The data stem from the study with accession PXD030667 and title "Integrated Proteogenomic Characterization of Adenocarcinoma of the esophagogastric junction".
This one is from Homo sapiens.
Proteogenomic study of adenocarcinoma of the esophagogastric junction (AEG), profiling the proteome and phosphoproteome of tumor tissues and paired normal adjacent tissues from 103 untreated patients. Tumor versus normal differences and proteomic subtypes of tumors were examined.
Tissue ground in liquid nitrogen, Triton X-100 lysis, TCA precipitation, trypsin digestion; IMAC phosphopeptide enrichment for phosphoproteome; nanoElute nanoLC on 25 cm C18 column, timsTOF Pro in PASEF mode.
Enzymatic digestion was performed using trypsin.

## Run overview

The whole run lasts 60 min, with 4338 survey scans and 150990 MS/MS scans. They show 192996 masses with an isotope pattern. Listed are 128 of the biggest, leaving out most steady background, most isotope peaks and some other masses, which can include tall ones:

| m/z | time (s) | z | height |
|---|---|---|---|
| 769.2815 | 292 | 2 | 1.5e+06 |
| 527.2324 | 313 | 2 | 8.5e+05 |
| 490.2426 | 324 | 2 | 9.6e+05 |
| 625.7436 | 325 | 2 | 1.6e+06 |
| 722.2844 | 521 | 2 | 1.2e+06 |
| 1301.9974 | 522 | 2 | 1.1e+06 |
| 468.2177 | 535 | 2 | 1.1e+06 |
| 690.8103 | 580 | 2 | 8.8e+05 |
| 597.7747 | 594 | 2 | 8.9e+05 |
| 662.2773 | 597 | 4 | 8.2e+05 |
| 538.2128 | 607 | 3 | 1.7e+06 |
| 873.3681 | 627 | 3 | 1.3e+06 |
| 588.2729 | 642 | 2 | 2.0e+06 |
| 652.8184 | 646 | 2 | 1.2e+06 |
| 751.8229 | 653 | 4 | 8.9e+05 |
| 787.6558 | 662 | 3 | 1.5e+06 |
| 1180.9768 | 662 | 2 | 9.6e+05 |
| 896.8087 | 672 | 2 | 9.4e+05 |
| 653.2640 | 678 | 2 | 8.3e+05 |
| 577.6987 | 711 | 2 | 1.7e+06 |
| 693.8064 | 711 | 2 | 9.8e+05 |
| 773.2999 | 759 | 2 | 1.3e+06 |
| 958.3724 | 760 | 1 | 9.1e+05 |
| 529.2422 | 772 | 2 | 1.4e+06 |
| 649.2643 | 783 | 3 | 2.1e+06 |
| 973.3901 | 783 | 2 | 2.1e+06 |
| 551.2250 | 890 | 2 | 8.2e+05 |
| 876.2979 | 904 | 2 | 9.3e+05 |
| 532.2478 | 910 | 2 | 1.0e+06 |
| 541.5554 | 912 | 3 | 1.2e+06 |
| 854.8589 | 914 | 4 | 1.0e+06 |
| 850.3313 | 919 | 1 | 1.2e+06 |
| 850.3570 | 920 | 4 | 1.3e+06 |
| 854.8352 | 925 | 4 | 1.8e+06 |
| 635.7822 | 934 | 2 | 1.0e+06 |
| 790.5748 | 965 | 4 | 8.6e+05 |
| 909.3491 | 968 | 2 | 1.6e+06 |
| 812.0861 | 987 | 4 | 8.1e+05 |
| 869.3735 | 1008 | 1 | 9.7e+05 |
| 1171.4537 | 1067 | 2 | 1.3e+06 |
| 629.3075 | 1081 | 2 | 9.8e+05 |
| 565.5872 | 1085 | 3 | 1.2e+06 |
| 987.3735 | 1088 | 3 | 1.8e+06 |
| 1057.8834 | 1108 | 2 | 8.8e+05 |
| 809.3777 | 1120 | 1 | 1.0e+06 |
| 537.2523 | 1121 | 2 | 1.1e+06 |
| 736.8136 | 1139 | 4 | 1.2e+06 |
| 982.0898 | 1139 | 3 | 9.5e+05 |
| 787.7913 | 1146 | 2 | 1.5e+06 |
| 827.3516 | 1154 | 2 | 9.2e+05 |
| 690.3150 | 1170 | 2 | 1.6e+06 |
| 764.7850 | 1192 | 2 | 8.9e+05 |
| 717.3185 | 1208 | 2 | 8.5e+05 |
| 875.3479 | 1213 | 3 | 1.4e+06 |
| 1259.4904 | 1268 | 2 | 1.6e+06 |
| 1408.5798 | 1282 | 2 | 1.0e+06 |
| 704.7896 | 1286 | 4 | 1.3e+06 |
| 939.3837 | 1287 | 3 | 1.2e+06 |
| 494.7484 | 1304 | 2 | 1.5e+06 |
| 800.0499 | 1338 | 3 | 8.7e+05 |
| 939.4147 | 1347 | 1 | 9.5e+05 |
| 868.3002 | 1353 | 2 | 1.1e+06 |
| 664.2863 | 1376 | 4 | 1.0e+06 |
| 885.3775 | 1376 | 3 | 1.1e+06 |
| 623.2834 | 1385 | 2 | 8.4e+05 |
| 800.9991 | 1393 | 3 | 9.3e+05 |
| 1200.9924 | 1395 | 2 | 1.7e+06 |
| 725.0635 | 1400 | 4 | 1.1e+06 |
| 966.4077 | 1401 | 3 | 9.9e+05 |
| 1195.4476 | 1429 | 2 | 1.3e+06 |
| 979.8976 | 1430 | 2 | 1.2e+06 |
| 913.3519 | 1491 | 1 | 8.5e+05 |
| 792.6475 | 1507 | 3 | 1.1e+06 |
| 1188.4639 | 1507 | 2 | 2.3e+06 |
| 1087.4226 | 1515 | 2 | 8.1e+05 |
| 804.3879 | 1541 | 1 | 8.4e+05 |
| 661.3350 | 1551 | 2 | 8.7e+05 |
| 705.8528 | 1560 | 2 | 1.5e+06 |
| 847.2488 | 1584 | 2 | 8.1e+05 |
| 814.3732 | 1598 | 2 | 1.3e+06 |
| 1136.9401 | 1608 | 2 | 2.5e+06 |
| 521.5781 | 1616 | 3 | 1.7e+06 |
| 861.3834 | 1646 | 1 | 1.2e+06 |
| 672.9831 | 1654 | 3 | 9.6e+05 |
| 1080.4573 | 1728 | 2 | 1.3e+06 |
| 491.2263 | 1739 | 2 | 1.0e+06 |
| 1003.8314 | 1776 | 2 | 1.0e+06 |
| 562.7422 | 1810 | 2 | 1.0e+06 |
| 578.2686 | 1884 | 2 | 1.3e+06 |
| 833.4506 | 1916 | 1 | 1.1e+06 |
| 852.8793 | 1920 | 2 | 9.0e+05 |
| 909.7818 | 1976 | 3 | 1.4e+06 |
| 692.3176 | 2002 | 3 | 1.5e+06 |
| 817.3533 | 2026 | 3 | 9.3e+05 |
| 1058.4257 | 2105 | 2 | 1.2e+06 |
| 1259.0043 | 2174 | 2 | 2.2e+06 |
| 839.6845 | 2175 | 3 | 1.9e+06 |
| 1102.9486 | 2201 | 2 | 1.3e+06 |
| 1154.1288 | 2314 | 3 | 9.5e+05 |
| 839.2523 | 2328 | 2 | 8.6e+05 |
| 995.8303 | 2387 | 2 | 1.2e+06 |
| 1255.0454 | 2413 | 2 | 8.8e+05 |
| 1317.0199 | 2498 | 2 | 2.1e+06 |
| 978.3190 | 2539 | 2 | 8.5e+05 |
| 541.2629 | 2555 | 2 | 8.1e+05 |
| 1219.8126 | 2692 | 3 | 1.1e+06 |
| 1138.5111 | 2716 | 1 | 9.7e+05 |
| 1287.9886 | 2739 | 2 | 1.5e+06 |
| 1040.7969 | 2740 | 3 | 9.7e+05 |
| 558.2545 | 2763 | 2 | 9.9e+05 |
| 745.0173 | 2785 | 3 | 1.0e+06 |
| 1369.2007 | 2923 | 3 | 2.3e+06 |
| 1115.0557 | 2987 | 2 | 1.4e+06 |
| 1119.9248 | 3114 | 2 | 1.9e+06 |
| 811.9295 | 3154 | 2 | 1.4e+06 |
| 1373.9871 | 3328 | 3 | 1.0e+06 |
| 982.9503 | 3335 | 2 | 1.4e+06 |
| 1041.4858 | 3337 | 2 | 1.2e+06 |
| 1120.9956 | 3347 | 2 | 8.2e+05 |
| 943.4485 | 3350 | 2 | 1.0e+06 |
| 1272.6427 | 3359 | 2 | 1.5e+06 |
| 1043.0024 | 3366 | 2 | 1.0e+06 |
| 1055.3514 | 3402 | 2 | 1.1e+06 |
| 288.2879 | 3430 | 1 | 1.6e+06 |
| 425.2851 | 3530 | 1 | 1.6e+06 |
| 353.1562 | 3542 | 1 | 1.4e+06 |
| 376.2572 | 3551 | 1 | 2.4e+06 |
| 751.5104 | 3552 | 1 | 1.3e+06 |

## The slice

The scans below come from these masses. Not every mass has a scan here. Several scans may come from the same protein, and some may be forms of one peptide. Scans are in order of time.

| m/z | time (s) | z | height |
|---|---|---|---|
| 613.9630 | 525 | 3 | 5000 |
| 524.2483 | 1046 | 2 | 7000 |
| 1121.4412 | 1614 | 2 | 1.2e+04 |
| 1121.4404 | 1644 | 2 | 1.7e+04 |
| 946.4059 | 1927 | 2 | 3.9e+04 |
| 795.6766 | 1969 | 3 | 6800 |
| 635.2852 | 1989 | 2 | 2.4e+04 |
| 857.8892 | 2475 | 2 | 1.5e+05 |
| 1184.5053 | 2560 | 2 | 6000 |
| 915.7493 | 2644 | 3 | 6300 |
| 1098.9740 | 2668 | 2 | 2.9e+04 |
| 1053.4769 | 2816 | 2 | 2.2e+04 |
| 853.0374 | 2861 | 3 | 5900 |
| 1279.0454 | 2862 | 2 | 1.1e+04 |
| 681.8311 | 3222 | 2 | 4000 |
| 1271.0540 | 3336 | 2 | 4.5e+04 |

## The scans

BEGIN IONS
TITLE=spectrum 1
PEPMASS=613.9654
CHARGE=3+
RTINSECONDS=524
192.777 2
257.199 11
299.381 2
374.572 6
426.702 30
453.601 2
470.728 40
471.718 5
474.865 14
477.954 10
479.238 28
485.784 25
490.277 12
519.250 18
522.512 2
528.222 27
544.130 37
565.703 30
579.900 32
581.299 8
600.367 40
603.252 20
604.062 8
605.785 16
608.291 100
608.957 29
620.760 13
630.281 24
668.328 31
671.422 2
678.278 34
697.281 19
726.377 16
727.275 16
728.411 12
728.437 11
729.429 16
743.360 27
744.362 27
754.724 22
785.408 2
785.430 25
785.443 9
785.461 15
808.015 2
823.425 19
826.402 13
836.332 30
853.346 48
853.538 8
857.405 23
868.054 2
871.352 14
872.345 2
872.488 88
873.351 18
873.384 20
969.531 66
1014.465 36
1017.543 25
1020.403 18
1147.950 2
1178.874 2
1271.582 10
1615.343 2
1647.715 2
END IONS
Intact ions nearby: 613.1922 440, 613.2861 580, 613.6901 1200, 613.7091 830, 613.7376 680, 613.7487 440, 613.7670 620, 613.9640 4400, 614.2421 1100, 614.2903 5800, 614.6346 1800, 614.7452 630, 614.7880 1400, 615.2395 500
Peaks accounted for:
600.367	y5
671.422	y6 +A
728.437	y7 +G
785.443	y8 +G
872.488	y9 +S
969.531	y10 +P
257.199	b2 +KK
697.281	b6
871.352	b8 +SS
528.222	b10++ +PS
620.760	b13++ +GGA
678.278	b14++ +D
743.360	y16-H3PO4++
853.346	b8-H2O
479.238	b10-H3PO4++
1014.465	b11-H3PO4
581.299	precursor-H3PO4+++
608.291	precursor-NH3+++
Hits:
1) KKS(ph)DSASSPSGGADKPLK (45%)
2) KKSDS(ph)ASSPSGGADKPLK (35%)
3) KKSDSASS(ph)PSGGADKPLK (15%)
4) KKSDSAS(ph)SPSGGADKPLK (5%)
The doubt is over which residue is modified.
Protein: Phospholipid-transporting ATPase ID (ATP8B2, P98198)

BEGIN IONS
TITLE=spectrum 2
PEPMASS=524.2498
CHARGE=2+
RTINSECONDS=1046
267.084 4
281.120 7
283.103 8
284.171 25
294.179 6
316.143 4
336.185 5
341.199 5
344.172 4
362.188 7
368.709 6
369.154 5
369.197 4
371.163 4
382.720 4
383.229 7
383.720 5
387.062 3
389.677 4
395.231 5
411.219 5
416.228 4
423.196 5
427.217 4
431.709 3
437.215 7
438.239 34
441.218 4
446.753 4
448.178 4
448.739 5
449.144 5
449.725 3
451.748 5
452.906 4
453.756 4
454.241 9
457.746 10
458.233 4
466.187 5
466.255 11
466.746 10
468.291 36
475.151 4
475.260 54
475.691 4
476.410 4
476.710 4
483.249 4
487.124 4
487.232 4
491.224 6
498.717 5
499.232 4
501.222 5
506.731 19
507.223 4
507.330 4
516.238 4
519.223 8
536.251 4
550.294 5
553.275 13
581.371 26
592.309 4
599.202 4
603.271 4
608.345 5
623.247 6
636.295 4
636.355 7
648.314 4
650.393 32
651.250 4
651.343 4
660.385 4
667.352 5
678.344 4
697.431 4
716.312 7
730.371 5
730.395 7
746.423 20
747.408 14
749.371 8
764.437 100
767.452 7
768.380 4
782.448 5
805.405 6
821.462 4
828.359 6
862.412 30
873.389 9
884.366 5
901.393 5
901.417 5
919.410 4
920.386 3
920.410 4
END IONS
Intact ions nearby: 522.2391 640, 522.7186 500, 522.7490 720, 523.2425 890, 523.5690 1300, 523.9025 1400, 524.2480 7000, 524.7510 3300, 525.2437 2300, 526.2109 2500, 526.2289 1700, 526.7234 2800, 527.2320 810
Peaks accounted for:
284.171	y2 +HK
468.291	y4 +AL
581.371	y5 +L
862.412	y7 +NS(ph)
431.709	y7++
651.250	b6
901.393	b8 +LH
650.393	y6-H3PO4
730.371	y6-H2O
764.437	y7-H3PO4
382.720	y7-H3PO4++
423.196	y7-NH3++
446.753	y8-H3PO4++
487.232	y8-NH3++
283.103	b3-NH3
369.154	b4-H3PO4
553.275	b6-H3PO4
884.366	b8-NH3
475.260	precursor-H3PO4++
Hits:
1) GQNS(ph)LALHK (98%)
Protein: Ras-related protein Ral-A (RALA, P11233)

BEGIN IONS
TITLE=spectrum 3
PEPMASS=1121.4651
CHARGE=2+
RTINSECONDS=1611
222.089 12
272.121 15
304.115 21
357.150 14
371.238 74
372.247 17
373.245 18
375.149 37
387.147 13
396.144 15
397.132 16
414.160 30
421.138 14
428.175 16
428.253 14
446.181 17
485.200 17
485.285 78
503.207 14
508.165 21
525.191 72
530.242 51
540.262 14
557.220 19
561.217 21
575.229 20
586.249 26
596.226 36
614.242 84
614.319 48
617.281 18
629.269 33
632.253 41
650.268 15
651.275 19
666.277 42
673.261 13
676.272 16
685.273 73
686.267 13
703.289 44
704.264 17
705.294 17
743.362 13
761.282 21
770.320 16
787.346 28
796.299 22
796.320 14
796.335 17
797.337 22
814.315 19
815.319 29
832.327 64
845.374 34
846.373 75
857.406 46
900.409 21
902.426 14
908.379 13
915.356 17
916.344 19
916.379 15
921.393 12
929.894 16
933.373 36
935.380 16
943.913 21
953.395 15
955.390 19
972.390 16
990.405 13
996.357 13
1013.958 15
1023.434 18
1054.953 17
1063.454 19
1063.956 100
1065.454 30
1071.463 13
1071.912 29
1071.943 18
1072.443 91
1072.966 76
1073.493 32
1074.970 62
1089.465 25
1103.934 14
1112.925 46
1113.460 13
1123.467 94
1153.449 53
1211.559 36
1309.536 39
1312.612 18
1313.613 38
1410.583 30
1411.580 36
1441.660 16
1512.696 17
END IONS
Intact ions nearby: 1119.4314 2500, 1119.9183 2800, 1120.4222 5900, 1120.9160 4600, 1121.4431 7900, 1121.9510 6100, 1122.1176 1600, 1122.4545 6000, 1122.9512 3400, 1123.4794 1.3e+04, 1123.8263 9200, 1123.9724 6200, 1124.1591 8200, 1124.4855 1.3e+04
Peaks accounted for:
371.238	y3 +PVR
485.285	y4 +N
614.319	y5 +E
743.362	y6 +E
857.406	y7 +N
1153.449	y9 +S(ph)E
1309.536	y11 +GV
1410.583	y12 +T
770.320	y13++ +E
561.217	b5
632.253	b6 +A
703.289	b7 +A
832.327	b8 +E
933.373	b9 +T
990.405	b10 +G
1089.465	b11 +V
1211.559	y11-H3PO4
1312.612	y12-H3PO4
1441.660	y13-H3PO4
1512.696	y14-H3PO4
797.337	y14-NH3++
900.409	y17-H3PO4++
943.913	y18-H3PO4++
414.160	b4-H2O
614.242	b6-H2O
685.273	b7-H2O
686.267	b7-NH3
814.315	b8-H2O
915.356	b9-H2O
916.344	b9-NH3
972.390	b10-H2O
1071.463	b11-H2O
1072.443	b11-NH3
272.121	int EAA
304.115	int SSE
375.149	int SSEA
1411.580	y12 13C
Hits:
1) EQSSEAAETGVS(ph)ENEENPVR (99%)
Protein: Sister chromatid cohesion protein PDS5 homolog A (PDS5A, Q29RF7)

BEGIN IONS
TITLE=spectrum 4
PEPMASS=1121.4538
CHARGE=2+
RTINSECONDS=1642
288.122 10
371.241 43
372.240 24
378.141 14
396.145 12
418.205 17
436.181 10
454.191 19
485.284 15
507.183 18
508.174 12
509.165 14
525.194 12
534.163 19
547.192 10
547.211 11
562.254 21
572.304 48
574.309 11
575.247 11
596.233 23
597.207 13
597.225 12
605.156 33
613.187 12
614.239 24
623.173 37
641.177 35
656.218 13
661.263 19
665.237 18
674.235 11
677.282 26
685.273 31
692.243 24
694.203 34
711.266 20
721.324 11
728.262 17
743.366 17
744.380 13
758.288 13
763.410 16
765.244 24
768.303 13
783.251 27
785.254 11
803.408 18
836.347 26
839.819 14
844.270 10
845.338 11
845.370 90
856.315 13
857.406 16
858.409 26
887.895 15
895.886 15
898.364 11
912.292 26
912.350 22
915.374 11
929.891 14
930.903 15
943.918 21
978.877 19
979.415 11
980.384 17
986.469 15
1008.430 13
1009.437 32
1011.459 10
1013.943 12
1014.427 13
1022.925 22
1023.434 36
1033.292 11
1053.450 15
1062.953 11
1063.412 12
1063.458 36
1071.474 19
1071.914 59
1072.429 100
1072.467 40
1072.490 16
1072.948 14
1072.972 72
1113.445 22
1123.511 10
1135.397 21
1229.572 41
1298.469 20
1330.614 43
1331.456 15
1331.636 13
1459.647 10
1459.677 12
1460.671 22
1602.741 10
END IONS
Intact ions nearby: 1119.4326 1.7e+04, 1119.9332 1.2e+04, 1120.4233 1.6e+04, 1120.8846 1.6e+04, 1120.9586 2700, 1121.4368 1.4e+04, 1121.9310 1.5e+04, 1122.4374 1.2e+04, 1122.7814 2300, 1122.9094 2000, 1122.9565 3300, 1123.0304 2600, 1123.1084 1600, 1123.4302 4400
The same precursor as scan 3. A modification may sit on another residue here, which would move the fragments between the two sites. The peaks in common include that scan's y3, y4, y6 and y7.
Peaks accounted for:
371.241	y3 +PVR
485.284	y4 +N
743.366	y6 +EE
857.406	y7 +N
986.469	y8 +E
1229.572	y11 +GVS
1330.614	y12 +T
1459.677	y13 +E
641.177	b5
783.251	b7 +AA
912.292	b8 +E
721.324	y13-H2O++
943.918	y18-H3PO4++
623.173	b5-H2O
614.239	b6-H3PO4
694.203	b6-H2O
685.273	b7-H3PO4
765.244	b7-H2O
915.374	b9-H3PO4
1071.474	b11-H3PO4
613.187	a5
1072.467	precursor-H3PO4++
1072.972	precursor-H3PO4++ 13C
Hits:
1) EQSS(ph)EAAETGVSENEENPVR (50%)
2) EQS(ph)SEAAETGVSENEENPVR (45%)
The doubt is over which residue is modified.
Protein: Sister chromatid cohesion protein PDS5 homolog A (PDS5A, Q29RF7)

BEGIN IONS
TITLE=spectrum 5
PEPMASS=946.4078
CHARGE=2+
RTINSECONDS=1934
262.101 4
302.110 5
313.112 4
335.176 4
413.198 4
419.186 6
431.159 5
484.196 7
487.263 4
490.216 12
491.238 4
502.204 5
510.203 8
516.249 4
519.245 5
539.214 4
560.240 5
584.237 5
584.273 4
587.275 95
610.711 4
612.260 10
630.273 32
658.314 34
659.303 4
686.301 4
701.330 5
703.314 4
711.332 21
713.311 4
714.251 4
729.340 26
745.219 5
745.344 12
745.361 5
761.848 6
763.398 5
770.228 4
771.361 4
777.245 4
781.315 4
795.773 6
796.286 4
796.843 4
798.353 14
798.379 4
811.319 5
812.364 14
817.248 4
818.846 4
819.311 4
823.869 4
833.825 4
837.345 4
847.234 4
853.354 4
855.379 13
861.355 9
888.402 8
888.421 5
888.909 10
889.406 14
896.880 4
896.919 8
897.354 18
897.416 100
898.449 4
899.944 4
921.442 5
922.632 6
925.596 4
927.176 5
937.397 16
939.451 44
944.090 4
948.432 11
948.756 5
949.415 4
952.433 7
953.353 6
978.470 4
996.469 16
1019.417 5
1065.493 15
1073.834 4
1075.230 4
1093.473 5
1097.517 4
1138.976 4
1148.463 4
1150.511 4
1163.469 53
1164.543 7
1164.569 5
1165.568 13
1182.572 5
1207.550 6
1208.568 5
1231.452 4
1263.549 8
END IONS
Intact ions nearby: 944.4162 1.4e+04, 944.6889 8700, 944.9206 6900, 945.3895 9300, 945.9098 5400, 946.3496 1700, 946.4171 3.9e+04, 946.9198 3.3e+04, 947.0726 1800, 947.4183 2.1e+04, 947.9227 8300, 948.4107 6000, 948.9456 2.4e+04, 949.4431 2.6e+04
Peaks accounted for:
419.186	y3 +EDR
490.216	y4 +A
587.275	y5 +P
658.314	y6 +A
745.344	y7 +S
939.451	y9 +PP
996.469	y10 +G
1163.469	y11 +S(ph)
861.355	y16++
502.204	b5
630.273	b6 +Q
729.340	b7 +V
953.353	b9 +S(ph)G
921.442	y9-H2O
978.470	y10-H2O
1065.493	y11-H3PO4
1164.569	y12-H3PO4
761.848	y15-H3PO4++
812.364	y16-H3PO4++
484.196	b5-H2O
612.260	b6-H2O
711.332	b7-H2O
798.353	b8-H3PO4
855.379	b9-H3PO4
952.433	b10-H3PO4
1207.550	b13-H3PO4
897.416	precursor-H3PO4++
937.397	precursor-H2O++
Hits:
1) GLTDDQVS(ph)GPPSAPAEDR (99%)
Protein: Protein TFG (TFG, Q92734)

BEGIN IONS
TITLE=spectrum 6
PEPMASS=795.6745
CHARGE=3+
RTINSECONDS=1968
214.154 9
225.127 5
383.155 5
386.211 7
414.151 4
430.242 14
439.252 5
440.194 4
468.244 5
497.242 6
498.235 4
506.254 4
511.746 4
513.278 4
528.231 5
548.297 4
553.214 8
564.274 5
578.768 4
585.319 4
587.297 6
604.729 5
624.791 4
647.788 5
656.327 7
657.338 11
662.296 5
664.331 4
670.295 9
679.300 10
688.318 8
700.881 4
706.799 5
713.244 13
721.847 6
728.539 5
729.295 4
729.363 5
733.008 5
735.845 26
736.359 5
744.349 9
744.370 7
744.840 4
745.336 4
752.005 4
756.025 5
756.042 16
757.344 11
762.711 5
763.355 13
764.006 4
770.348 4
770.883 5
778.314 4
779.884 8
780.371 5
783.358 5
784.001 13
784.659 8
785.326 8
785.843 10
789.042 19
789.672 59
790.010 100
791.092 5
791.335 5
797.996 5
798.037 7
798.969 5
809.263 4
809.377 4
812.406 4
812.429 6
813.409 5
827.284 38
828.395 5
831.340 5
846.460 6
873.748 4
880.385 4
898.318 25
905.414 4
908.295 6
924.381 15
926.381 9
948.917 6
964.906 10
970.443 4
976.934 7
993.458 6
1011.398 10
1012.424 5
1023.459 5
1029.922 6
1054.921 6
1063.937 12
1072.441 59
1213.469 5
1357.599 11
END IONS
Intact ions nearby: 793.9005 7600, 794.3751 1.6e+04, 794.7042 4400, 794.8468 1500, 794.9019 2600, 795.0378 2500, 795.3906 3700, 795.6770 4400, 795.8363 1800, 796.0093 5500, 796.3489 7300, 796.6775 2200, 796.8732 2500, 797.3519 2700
Peaks accounted for:
386.211	y3 +PNR
553.214	y4 +S(ph)
713.244	y5 +C(cam)
827.284	y6 +N
414.151	y6++
898.318	y7 +A
1011.398	y8 +L
1072.441	y18++
744.370	b13++
779.884	b14++ +A
729.295	y6-H3PO4
809.263	y6-H2O
1023.459	y18-H3PO4++
1063.937	y18-NH3++
225.127	b2-NH3
528.231	b5-NH3
880.385	b8-NH3
440.194	b8-H2O++
993.458	b9-NH3
497.242	b9-NH3++
578.768	b10-NH3++
1357.599	b12-NH3
679.300	b12-NH3++
735.845	b13-NH3++
770.883	b14-H2O++
828.395	b15-NH3++
214.154	a2
789.672	precursor-H2O+++
790.010	precursor-NH3+++
Hits:
1) QISESTNHIYSNLANC(cam)S(ph)PNR (90%)
Protein: Mast/stem cell growth factor receptor Kit (KIT, P10721)

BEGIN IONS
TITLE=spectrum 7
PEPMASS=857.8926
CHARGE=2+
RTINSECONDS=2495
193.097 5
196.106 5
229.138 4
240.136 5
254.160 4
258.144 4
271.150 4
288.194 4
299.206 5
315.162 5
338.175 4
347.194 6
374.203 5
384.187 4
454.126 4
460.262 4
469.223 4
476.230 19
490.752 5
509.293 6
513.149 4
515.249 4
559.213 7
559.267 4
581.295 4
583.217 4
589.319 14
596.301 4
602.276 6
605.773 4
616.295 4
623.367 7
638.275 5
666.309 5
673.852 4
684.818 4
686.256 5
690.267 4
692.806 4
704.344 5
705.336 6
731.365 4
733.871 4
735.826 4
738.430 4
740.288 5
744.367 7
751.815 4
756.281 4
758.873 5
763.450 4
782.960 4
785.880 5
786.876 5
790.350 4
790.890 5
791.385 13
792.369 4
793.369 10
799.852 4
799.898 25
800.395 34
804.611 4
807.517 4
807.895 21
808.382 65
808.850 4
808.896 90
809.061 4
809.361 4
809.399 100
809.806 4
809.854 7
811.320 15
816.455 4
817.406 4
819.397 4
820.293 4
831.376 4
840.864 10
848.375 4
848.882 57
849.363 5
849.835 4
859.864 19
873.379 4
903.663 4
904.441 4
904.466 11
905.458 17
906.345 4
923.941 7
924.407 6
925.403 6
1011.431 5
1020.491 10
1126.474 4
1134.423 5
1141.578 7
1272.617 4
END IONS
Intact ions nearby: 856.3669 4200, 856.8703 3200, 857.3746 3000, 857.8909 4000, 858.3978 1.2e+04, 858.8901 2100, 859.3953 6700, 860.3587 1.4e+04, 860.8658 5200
Peaks accounted for:
347.194	y3 +AEK
476.230	y4 +E
589.319	y5 +L
704.344	y6 +D
791.385	y7 +S
904.466	y8 +L
793.369	y14++
258.144	b2 +EK
315.162	b3 +G
583.217	b5 +S(ph)T
811.320	b7 +LD
924.407	b8 +L
1011.431	b9 +S
1126.474	b10 +D
240.136	b2-H2O
384.187	b4-H3PO4
1141.578	b11-H3PO4
808.896	precursor-H3PO4++
848.882	precursor-H2O++
849.363	precursor-NH3++
809.399	precursor-H3PO4++ 13C
925.403	b8 13C
Hits:
1) EKGS(ph)TLDLSDLEAEK (70%)
2) EKGST(ph)LDLSDLEAEK (30%)
The doubt is over which residue is modified.
Protein: Stearoyl-CoA desaturase (SCD, O00767)

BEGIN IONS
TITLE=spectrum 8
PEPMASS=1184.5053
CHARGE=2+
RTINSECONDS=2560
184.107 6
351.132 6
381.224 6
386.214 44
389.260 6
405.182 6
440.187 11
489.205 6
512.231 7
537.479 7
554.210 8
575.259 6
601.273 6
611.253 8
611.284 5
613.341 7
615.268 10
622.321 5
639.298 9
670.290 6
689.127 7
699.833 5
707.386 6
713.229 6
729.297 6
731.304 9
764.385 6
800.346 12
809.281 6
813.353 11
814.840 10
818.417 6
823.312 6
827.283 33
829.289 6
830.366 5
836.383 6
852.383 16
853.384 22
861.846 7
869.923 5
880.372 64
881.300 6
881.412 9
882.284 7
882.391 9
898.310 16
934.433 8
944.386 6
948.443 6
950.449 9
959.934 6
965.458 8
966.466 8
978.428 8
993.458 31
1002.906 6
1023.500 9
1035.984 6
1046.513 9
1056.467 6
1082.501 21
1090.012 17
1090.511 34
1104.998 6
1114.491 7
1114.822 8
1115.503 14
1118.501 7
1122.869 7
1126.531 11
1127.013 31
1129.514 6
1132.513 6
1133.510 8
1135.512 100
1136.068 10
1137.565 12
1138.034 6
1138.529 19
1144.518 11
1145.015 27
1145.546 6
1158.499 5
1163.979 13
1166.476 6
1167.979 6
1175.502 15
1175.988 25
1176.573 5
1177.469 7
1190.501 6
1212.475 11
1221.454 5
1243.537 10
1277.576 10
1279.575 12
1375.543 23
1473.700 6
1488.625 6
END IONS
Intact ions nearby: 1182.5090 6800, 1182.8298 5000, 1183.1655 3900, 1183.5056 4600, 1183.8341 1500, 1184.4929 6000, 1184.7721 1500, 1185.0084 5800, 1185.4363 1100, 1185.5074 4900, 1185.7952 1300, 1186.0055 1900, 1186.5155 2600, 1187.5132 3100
Against scan 6, this peptide measures about 17.01 Da lighter. The peaks in common include that scan's y3, y5, y6 and y7.
Peaks accounted for:
386.214	y3 +PNR
713.229	y5 +C(cam)S(ph)
827.283	y6 +N
898.310	y7 +A
1212.475	y10 +SNL
1375.543	y11 +Y
1488.625	y12 +I
813.353	y13++ +H
880.372	b8
993.458	b9 +I
1243.537	b11 +YS
615.268	y5-H3PO4
729.297	y6-H3PO4
809.281	y6-H2O
800.346	y7-H3PO4
881.300	y7-NH3
1114.491	y10-H3PO4
1277.576	y11-H3PO4
639.298	y11-H3PO4++
861.846	y14-NH3++
611.253	b6-H2O
1138.529	b10-H2O
670.290	b12-H2O++
852.383	a8
965.458	a9
1135.512	precursor-H3PO4++
1175.502	precursor-H2O++
1175.988	precursor-NH3++
440.187	int STNH
966.466	a9 13C
Hits:
1) (pyro)-QISESTNHIYSNLANC(cam)S(ph)PNR (90%)
Protein: Mast/stem cell growth factor receptor Kit (KIT, P10721)

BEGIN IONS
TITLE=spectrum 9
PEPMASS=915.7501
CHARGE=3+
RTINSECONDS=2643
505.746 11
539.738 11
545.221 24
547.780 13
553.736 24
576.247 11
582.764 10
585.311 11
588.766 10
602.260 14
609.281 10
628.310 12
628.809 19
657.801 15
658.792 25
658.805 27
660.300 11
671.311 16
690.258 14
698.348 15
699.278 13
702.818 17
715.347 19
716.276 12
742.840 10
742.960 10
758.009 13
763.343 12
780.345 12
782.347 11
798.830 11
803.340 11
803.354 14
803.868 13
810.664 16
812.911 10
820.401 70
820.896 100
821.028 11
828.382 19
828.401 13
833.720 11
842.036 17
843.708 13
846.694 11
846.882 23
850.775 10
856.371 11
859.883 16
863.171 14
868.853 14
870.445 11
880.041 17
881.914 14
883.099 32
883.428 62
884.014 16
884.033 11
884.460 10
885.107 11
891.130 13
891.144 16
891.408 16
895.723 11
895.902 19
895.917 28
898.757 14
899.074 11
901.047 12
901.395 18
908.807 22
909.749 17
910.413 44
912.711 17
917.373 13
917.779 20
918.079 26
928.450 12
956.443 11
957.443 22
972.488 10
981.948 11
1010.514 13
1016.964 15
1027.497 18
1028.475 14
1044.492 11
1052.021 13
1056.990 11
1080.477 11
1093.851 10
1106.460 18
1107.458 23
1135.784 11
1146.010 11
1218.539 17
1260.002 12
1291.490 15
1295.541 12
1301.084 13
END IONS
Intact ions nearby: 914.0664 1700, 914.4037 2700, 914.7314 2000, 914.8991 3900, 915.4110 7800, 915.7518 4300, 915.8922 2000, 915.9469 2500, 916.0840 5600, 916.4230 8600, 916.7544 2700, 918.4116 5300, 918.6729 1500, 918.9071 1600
Peaks accounted for:
828.382	y6
956.443	y7 +Q
1027.497	y8 +A
628.310	y10++ +DI
715.347	y12++ +SS
820.401	y14++ +PI
1106.460	b8
553.736	b8++
602.260	b9++ +P
658.805	b10++ +I
803.354	b13++ +SSD
859.883	b14++ +I
1080.477	b18++
1218.539	b20++ +EF
545.221	b8-NH3++
883.099	precursor-H3PO4+++
909.749	precursor-H2O+++
820.896	y14++ 13C
883.428	precursor-H3PO4+++ 13C
1107.458	b8 13C
Hits:
1) RYSDKY(ph)NVPISSDIAQNQEFYK (75%)
2) RY(ph)SDKYNVPISSDIAQNQEFYK (15%)
The doubt is over which residue is modified.
Protein: Isoform 7 of Forkhead box protein P1 (FOXP1, Q9H334-7)

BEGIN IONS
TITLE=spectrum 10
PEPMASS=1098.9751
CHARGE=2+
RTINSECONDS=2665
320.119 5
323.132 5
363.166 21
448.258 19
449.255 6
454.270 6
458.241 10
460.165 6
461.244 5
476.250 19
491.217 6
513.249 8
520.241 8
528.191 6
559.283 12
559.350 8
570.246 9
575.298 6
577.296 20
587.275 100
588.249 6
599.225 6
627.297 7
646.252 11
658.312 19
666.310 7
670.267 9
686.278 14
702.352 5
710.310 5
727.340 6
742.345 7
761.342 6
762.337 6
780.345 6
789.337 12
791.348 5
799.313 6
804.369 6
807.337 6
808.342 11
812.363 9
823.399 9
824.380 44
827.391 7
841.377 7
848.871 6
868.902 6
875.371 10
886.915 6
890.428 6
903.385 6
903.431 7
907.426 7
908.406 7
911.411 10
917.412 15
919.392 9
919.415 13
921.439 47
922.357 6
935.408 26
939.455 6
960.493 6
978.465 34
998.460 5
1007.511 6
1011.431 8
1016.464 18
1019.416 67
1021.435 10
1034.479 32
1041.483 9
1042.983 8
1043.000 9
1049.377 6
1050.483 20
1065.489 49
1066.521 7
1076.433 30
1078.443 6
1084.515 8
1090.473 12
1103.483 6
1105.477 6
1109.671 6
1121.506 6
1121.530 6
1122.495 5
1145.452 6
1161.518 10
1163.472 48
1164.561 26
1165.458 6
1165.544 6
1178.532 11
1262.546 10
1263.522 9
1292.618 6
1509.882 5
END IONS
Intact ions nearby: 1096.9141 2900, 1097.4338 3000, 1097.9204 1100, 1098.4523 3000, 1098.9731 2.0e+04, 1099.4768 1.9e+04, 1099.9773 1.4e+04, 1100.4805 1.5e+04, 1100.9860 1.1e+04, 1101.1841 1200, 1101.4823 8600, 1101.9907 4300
Relative to scan 5, the neutral mass is about 305.13 Da heavier. Shared peaks include scan 5's y5, y6 and y11. Moved by the same mass: that scan's b5 to 807.337 (b8 here), b6 to 935.408 (b9 here), b7 to 1034.479 (b10 here).
Peaks accounted for:
587.275	y5
658.312	y6 +A
922.357	y8 +PS(ph)
1019.416	y9 +P
1076.433	y10 +G
1163.472	y11 +S
1262.546	y12 +V
363.166	b4
476.250	b5 +L
577.296	b6 +T
807.337	b8 +DD
935.408	b9 +Q
1034.479	b10 +V
1121.506	b11 +S
1178.532	b12 +G
570.246	y5-NH3
727.340	y7-H3PO4
824.380	y8-H3PO4
921.439	y9-H3PO4
978.465	y10-H3PO4
1065.489	y11-H3PO4
1145.452	y11-H2O
1164.561	y12-H3PO4
1292.618	y13-H3PO4
812.363	y16-H3PO4++
868.902	y17-H3PO4++
1011.431	y19-NH3++
458.241	b5-H2O
559.283	b6-H2O
789.337	b8-H2O
917.412	b9-H2O
1016.464	b10-H2O
1103.483	b11-H2O
1161.518	b12-NH3
1090.473	precursor-NH3++
460.165	int TDDQ
Hits:
1) SAFGLTDDQVSGPPS(ph)APAEDR (99%)
Protein: Protein TFG (TFG, Q92734)

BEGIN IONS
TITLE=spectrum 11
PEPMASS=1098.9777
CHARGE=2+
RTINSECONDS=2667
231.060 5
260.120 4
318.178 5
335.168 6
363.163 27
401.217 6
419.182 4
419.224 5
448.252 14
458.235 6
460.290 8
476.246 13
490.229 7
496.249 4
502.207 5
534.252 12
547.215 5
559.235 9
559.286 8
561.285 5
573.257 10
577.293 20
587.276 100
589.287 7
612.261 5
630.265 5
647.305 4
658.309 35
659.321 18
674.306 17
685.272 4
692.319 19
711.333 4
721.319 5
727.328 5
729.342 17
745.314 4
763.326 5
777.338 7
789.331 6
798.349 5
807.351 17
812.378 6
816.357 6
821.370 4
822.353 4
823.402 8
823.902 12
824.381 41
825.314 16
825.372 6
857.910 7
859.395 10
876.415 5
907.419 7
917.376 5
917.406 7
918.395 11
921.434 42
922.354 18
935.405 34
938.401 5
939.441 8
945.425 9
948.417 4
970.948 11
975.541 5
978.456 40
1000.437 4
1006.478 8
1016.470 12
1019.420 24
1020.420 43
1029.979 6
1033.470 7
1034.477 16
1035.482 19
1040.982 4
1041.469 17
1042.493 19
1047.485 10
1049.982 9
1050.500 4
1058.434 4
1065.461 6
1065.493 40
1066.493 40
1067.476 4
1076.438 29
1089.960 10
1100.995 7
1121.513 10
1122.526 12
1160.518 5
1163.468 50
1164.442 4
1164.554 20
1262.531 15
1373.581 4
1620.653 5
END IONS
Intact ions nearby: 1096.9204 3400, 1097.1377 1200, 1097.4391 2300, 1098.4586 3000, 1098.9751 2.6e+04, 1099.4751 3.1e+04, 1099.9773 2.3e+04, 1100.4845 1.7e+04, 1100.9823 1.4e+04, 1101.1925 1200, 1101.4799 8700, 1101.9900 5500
Same precursor as scan 10 and at about the same time. Recurring here: scan 10's b11, y5, y6, y8, y9, y10, y11 and y12.
Peaks accounted for:
419.182	y3 +EDR
490.229	y4 +A
587.276	y5 +P
658.309	y6 +A
825.314	y7 +S(ph)
922.354	y8 +P
1019.420	y9 +P
1076.438	y10 +G
1163.468	y11 +S
1262.531	y12 +V
1620.653	y15 +DDQ
363.163	b4
476.246	b5 +L
577.293	b6 +T
692.319	b7 +D
807.351	b8 +D
935.405	b9 +Q
1034.477	b10 +V
1121.513	b11 +S
727.328	y7-H3PO4
824.381	y8-H3PO4
921.434	y9-H3PO4
978.456	y10-H3PO4
1058.434	y10-H2O
1065.493	y11-H3PO4
1164.554	y12-H3PO4
1373.581	y13-NH3
812.378	y16-H3PO4++
970.948	y19-H3PO4++
1006.478	y20-H3PO4++
458.235	b5-H2O
559.286	b6-H2O
674.306	b7-H2O
789.331	b8-H2O
917.406	b9-H2O
918.395	b9-NH3
1016.470	b10-H2O
1160.518	b12-H2O
335.168	a4
448.252	a5
1049.982	precursor-H3PO4++
1089.960	precursor-H2O++
231.060	int DD
318.178	int FGL
419.224	int FGLT
1035.482	b10 13C
1066.493	y11-H3PO4 13C
1122.526	b11 13C
Hits:
1) SAFGLTDDQVSGPPS(ph)APAEDR (99%)
Protein: Protein TFG (TFG, Q92734)

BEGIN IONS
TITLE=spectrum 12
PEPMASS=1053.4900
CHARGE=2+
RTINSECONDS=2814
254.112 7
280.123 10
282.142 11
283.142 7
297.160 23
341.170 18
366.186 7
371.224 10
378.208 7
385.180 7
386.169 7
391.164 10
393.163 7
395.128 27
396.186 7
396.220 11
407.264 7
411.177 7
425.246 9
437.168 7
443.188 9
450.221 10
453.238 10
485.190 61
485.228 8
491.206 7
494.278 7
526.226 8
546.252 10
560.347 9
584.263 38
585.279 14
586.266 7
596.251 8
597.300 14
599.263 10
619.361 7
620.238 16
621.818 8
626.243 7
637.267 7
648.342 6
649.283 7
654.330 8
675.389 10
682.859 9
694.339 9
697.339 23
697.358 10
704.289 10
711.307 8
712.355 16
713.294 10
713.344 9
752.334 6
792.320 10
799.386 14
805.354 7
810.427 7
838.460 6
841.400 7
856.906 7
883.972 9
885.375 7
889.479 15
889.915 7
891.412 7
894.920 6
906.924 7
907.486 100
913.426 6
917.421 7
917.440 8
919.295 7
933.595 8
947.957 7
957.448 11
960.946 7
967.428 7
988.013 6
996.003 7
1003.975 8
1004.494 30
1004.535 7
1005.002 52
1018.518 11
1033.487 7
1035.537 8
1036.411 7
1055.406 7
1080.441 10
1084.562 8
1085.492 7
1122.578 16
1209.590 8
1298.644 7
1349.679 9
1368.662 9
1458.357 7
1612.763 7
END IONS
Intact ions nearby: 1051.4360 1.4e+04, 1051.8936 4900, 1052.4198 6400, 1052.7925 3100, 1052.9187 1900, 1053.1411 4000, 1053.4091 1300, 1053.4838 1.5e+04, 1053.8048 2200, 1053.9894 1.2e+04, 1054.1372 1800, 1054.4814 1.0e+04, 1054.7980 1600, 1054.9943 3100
Peaks accounted for:
485.190	y4
584.263	y5 +V
697.358	y6 +L
810.427	y7 +L
907.486	y8 +P
1035.537	y9 +Q
1122.578	y10 +S
1209.590	y11 +S
1612.763	y16
395.128	b3 +INS(ph)
889.479	y8-H2O
1018.518	y9-NH3
1349.679	y13-H2O
947.957	y19-H3PO4++
297.160	b3-H3PO4
396.220	b4-H3PO4
453.238	b5-H3PO4
620.238	b6-H2O
712.355	b8-H3PO4
792.320	b8-H2O
799.386	b9-H3PO4
1004.494	precursor-H3PO4++
560.347	int PLLVH
1005.002	precursor-H3PO4++ 13C
Hits:
1) INS(ph)VGSTASSSQPLLVHDDV (98%)
Protein: Mast/stem cell growth factor receptor Kit (KIT, P10721)

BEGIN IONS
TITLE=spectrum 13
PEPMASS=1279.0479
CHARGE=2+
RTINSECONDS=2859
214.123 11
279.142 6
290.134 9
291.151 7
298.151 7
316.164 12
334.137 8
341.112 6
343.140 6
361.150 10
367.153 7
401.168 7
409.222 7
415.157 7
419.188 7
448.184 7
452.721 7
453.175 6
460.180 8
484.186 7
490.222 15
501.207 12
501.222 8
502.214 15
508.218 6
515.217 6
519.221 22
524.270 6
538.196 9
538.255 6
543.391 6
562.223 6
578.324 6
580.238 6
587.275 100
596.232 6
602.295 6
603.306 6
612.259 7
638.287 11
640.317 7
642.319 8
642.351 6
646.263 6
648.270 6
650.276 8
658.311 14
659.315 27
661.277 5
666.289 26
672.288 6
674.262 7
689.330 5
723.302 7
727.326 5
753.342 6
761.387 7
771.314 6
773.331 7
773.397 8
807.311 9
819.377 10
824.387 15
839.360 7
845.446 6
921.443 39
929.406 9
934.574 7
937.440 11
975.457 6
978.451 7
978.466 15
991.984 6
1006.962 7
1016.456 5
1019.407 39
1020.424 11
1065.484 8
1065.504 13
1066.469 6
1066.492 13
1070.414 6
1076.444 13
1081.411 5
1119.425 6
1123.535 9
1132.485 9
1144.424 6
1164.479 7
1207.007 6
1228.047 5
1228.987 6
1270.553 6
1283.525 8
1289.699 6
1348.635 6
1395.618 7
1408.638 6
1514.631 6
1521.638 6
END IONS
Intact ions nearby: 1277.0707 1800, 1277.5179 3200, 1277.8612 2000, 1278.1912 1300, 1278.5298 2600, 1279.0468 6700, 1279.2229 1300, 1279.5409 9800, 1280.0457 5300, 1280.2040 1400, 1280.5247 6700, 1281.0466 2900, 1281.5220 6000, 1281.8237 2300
Against scan 11, the neutral mass is about 360.14 Da heavier. Recurring here: that scan's y3, y4, y5, y6, y9 and y10. Moved by the same mass: that scan's b4 to 723.302 (b7 here), b6 to 937.440 (b9 here).
Peaks accounted for:
419.188	y3 +EDR
490.222	y4 +A
587.275	y5 +P
658.311	y6 +A
1019.407	y9 +PPS(ph)
1076.444	y10 +G
361.150	b3 +NVM(ox)
448.184	b4 +S
519.221	b5 +A
666.289	b6 +F
723.302	b7 +G
937.440	b9 +LT
727.326	y7-H3PO4
824.387	y8-H3PO4
921.443	y9-H3PO4
978.466	y10-H3PO4
1065.504	y11-H3PO4
343.140	b3-H2O
501.207	b5-H2O
648.270	b6-H2O
659.315	b7-CH4SO
819.377	b8-NH3
1521.638	b15-NH3
453.175	int M(ox)SAF
Hits:
1) NVM(ox)SAFGLTDDQVSGPPS(ph)APAEDR (99%)
Protein: Protein TFG (TFG, Q92734)

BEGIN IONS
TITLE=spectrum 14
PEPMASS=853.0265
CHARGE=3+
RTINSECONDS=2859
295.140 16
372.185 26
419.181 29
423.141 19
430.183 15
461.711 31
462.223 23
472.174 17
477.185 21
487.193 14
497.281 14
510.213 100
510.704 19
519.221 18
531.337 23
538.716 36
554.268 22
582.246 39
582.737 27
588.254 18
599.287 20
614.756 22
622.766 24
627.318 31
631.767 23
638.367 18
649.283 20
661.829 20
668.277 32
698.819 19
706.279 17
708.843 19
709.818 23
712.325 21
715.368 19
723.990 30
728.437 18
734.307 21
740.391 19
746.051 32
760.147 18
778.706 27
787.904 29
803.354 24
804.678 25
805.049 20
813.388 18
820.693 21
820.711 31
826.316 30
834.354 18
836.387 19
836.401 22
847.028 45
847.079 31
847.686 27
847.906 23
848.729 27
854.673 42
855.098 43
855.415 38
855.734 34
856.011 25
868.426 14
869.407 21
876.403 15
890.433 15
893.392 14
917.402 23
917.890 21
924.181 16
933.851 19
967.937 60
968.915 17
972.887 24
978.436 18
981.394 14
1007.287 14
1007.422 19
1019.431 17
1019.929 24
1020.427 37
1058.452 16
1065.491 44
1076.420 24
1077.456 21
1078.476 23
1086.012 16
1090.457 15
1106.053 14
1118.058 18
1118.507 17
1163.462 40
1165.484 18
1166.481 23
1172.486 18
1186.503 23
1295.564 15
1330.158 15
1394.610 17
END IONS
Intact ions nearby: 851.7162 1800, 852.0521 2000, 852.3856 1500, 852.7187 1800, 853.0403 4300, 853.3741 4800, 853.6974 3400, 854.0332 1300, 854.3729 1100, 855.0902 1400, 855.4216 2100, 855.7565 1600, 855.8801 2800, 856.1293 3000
The same neutral mass as scan 13, at another charge and at about the same time. The peaks in common include scan 13's b5, y3 and y10.
Peaks accounted for:
419.181	y3 +EDR
1019.431	y9
510.213	y9++
1076.420	y10 +G
538.716	y10++
1163.462	y11 +S
582.246	y11++
631.767	y12++ +V
917.890	y17++
1019.929	y19++ +FG
1172.486	y22++ +M(ox)SA
519.221	b5
836.401	b8 +FGL
1295.564	b12
1394.610	b13 +V
1065.491	y11-H3PO4
622.766	y12-H2O++
1090.457	y21-NH3++
430.183	b4-H2O
706.279	b7-NH3
847.028	precursor-H2O+++
372.185	int QVSG
1020.427	y19++ 13C
Hits:
1) NVM(ox)SAFGLTDDQVSGPPS(ph)APAEDR (90%)
Protein: Protein TFG (TFG, Q92734)

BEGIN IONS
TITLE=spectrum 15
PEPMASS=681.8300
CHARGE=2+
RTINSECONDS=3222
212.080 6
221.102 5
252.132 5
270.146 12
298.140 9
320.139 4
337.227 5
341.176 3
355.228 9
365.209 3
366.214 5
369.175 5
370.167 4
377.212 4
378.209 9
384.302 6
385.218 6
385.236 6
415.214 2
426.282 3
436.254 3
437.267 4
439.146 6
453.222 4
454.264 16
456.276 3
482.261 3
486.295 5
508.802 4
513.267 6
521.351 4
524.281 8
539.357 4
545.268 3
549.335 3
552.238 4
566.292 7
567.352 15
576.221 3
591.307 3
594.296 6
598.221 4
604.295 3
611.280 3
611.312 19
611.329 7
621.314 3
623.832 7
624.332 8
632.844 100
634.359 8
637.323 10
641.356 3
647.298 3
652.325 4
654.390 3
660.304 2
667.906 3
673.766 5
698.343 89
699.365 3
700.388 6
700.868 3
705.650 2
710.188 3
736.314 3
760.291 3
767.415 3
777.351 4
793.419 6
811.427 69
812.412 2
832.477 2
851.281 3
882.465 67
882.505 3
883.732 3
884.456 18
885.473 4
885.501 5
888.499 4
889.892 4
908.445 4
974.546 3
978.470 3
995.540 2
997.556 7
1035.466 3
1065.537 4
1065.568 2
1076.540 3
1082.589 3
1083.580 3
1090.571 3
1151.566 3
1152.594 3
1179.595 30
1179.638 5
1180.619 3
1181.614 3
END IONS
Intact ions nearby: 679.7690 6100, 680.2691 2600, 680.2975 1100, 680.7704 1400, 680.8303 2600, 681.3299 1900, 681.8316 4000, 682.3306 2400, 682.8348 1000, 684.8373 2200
Peaks accounted for:
377.212	y3 +TTR
524.281	y4 +F
611.312	y5 +S
698.343	y6 +S
811.427	y7 +L
882.465	y8 +A
995.540	y9 +L
1082.589	y10 +S
552.238	b5
793.419	y7-H2O
270.146	b3-H3PO4
454.264	b5-H3PO4
567.352	b6-H3PO4
1090.571	b11-H3PO4
632.844	precursor-H3PO4++
Hits:
1) LS(ph)SLALSSFTTR (85%)
2) LSS(ph)LALSSFTTR (15%)
The doubt is over which residue is modified.
Protein: Phospholipid-transporting ATPase ID (ATP8B2, P98198)

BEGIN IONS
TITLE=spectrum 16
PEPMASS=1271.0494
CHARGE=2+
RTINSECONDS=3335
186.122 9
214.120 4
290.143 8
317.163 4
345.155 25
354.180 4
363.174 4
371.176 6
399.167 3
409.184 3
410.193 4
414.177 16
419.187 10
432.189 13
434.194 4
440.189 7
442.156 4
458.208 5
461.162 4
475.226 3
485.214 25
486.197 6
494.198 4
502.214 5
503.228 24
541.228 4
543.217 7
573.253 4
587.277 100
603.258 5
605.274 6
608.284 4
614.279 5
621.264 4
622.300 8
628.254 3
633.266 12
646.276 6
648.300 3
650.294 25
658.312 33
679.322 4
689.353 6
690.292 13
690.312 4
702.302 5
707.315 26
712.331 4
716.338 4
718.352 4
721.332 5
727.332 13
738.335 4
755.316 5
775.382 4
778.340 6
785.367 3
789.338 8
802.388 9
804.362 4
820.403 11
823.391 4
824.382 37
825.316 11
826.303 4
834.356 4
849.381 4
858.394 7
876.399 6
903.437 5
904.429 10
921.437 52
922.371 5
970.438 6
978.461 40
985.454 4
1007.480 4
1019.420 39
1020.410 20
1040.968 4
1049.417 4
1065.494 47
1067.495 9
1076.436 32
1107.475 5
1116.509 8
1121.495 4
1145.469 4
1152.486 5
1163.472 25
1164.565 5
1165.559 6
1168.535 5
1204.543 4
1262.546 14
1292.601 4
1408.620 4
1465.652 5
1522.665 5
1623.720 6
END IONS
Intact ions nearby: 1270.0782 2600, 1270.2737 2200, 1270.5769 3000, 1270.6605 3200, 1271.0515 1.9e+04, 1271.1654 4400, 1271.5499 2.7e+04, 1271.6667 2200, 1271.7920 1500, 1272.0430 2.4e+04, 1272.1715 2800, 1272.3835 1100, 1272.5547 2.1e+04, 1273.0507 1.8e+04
Against scan 14, this peptide measures about 15.97 Da lighter. Shared peaks include that scan's y3, y9, y10 and y11.
Peaks accounted for:
290.143	y2 +DR
419.187	y3 +E
587.277	y5 +PA
658.312	y6 +A
825.316	y7 +S(ph)
922.371	y8 +P
1019.420	y9 +P
1076.436	y10 +G
1163.472	y11 +S
1262.546	y12 +V
214.120	b2 +NV
345.155	b3 +M
432.189	b4 +S
503.228	b5 +A
650.294	b6 +F
707.315	b7 +G
820.403	b8 +L
921.437	b9 +T
1465.652	b14
1522.665	b15 +G
727.332	y7-H3PO4
824.382	y8-H3PO4
978.461	y10-H3PO4
1065.494	y11-H3PO4
1145.469	y11-H2O
1164.565	y12-H3PO4
1292.601	y13-H3PO4
1623.720	y16-H3PO4
414.177	b4-H2O
485.214	b5-H2O
486.197	b5-NH3
633.266	b6-NH3
690.292	b7-NH3
802.388	b8-H2O
903.437	b9-H2O
904.429	b9-NH3
186.122	a2
317.163	a3
622.300	a6
679.322	a7
1165.559	y12-H3PO4 13C
Hits:
1) NVMSAFGLTDDQVSGPPS(ph)APAEDR (99%)
Protein: Protein TFG (TFG, Q92734)

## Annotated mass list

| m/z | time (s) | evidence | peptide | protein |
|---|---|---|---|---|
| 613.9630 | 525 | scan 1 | KKS(ph)DSASSPSGGADKPLK (site uncertain) | ATP8B2 |
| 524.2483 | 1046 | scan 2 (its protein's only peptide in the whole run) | GQNS(ph)LALHK | RALA (rests on one peptide) |
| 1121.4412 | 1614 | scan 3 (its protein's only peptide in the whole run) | EQSSEAAETGVS(ph)ENEENPVR | PDS5A (rests on one peptide) |
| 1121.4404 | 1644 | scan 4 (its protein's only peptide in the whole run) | EQSS(ph)EAAETGVSENEENPVR (site uncertain) | PDS5A (rests on one peptide) |
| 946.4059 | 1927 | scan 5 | GLTDDQVS(ph)GPPSAPAEDR | TFG |
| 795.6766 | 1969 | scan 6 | QISESTNHIYSNLANC(cam)S(ph)PNR | KIT |
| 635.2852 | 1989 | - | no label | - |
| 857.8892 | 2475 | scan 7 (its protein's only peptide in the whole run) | EKGS(ph)TLDLSDLEAEK (site uncertain) | SCD (rests on one peptide) |
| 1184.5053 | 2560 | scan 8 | (pyro)-QISESTNHIYSNLANC(cam)S(ph)PNR | KIT |
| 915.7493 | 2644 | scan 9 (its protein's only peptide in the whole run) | RYSDKY(ph)NVPISSDIAQNQEFYK (site uncertain) | FOXP1 (rests on one peptide) |
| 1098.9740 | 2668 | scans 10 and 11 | SAFGLTDDQVSGPPS(ph)APAEDR | TFG |
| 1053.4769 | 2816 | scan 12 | INS(ph)VGSTASSSQPLLVHDDV | KIT |
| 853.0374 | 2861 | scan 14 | NVM(ox)SAFGLTDDQVSGPPS(ph)APAEDR | TFG |
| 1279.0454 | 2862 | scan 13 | NVM(ox)SAFGLTDDQVSGPPS(ph)APAEDR | TFG |
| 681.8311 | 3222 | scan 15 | LS(ph)SLALSSFTTR (site uncertain) | ATP8B2 |
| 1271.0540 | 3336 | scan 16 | NVMSAFGLTDDQVSGPPS(ph)APAEDR | TFG |

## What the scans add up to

- Scans 1 and 15: 2 peptides of Phospholipid-transporting ATPase ID (ATP8B2, P98198). These scans cover residues 1168-1179 and 1191-1208 of its 1209 residues.
- Scans 5, 10, 11, 13, 14 and 16: 3 peptides of Protein TFG (TFG, Q92734). These scans cover residues 180-203 of its 400 residues.
- Scans 6, 8 and 12: 2 peptides of Mast/stem cell growth factor receptor Kit (KIT, P10721). These scans cover residues 927-946 and 957-976 of its 976 residues.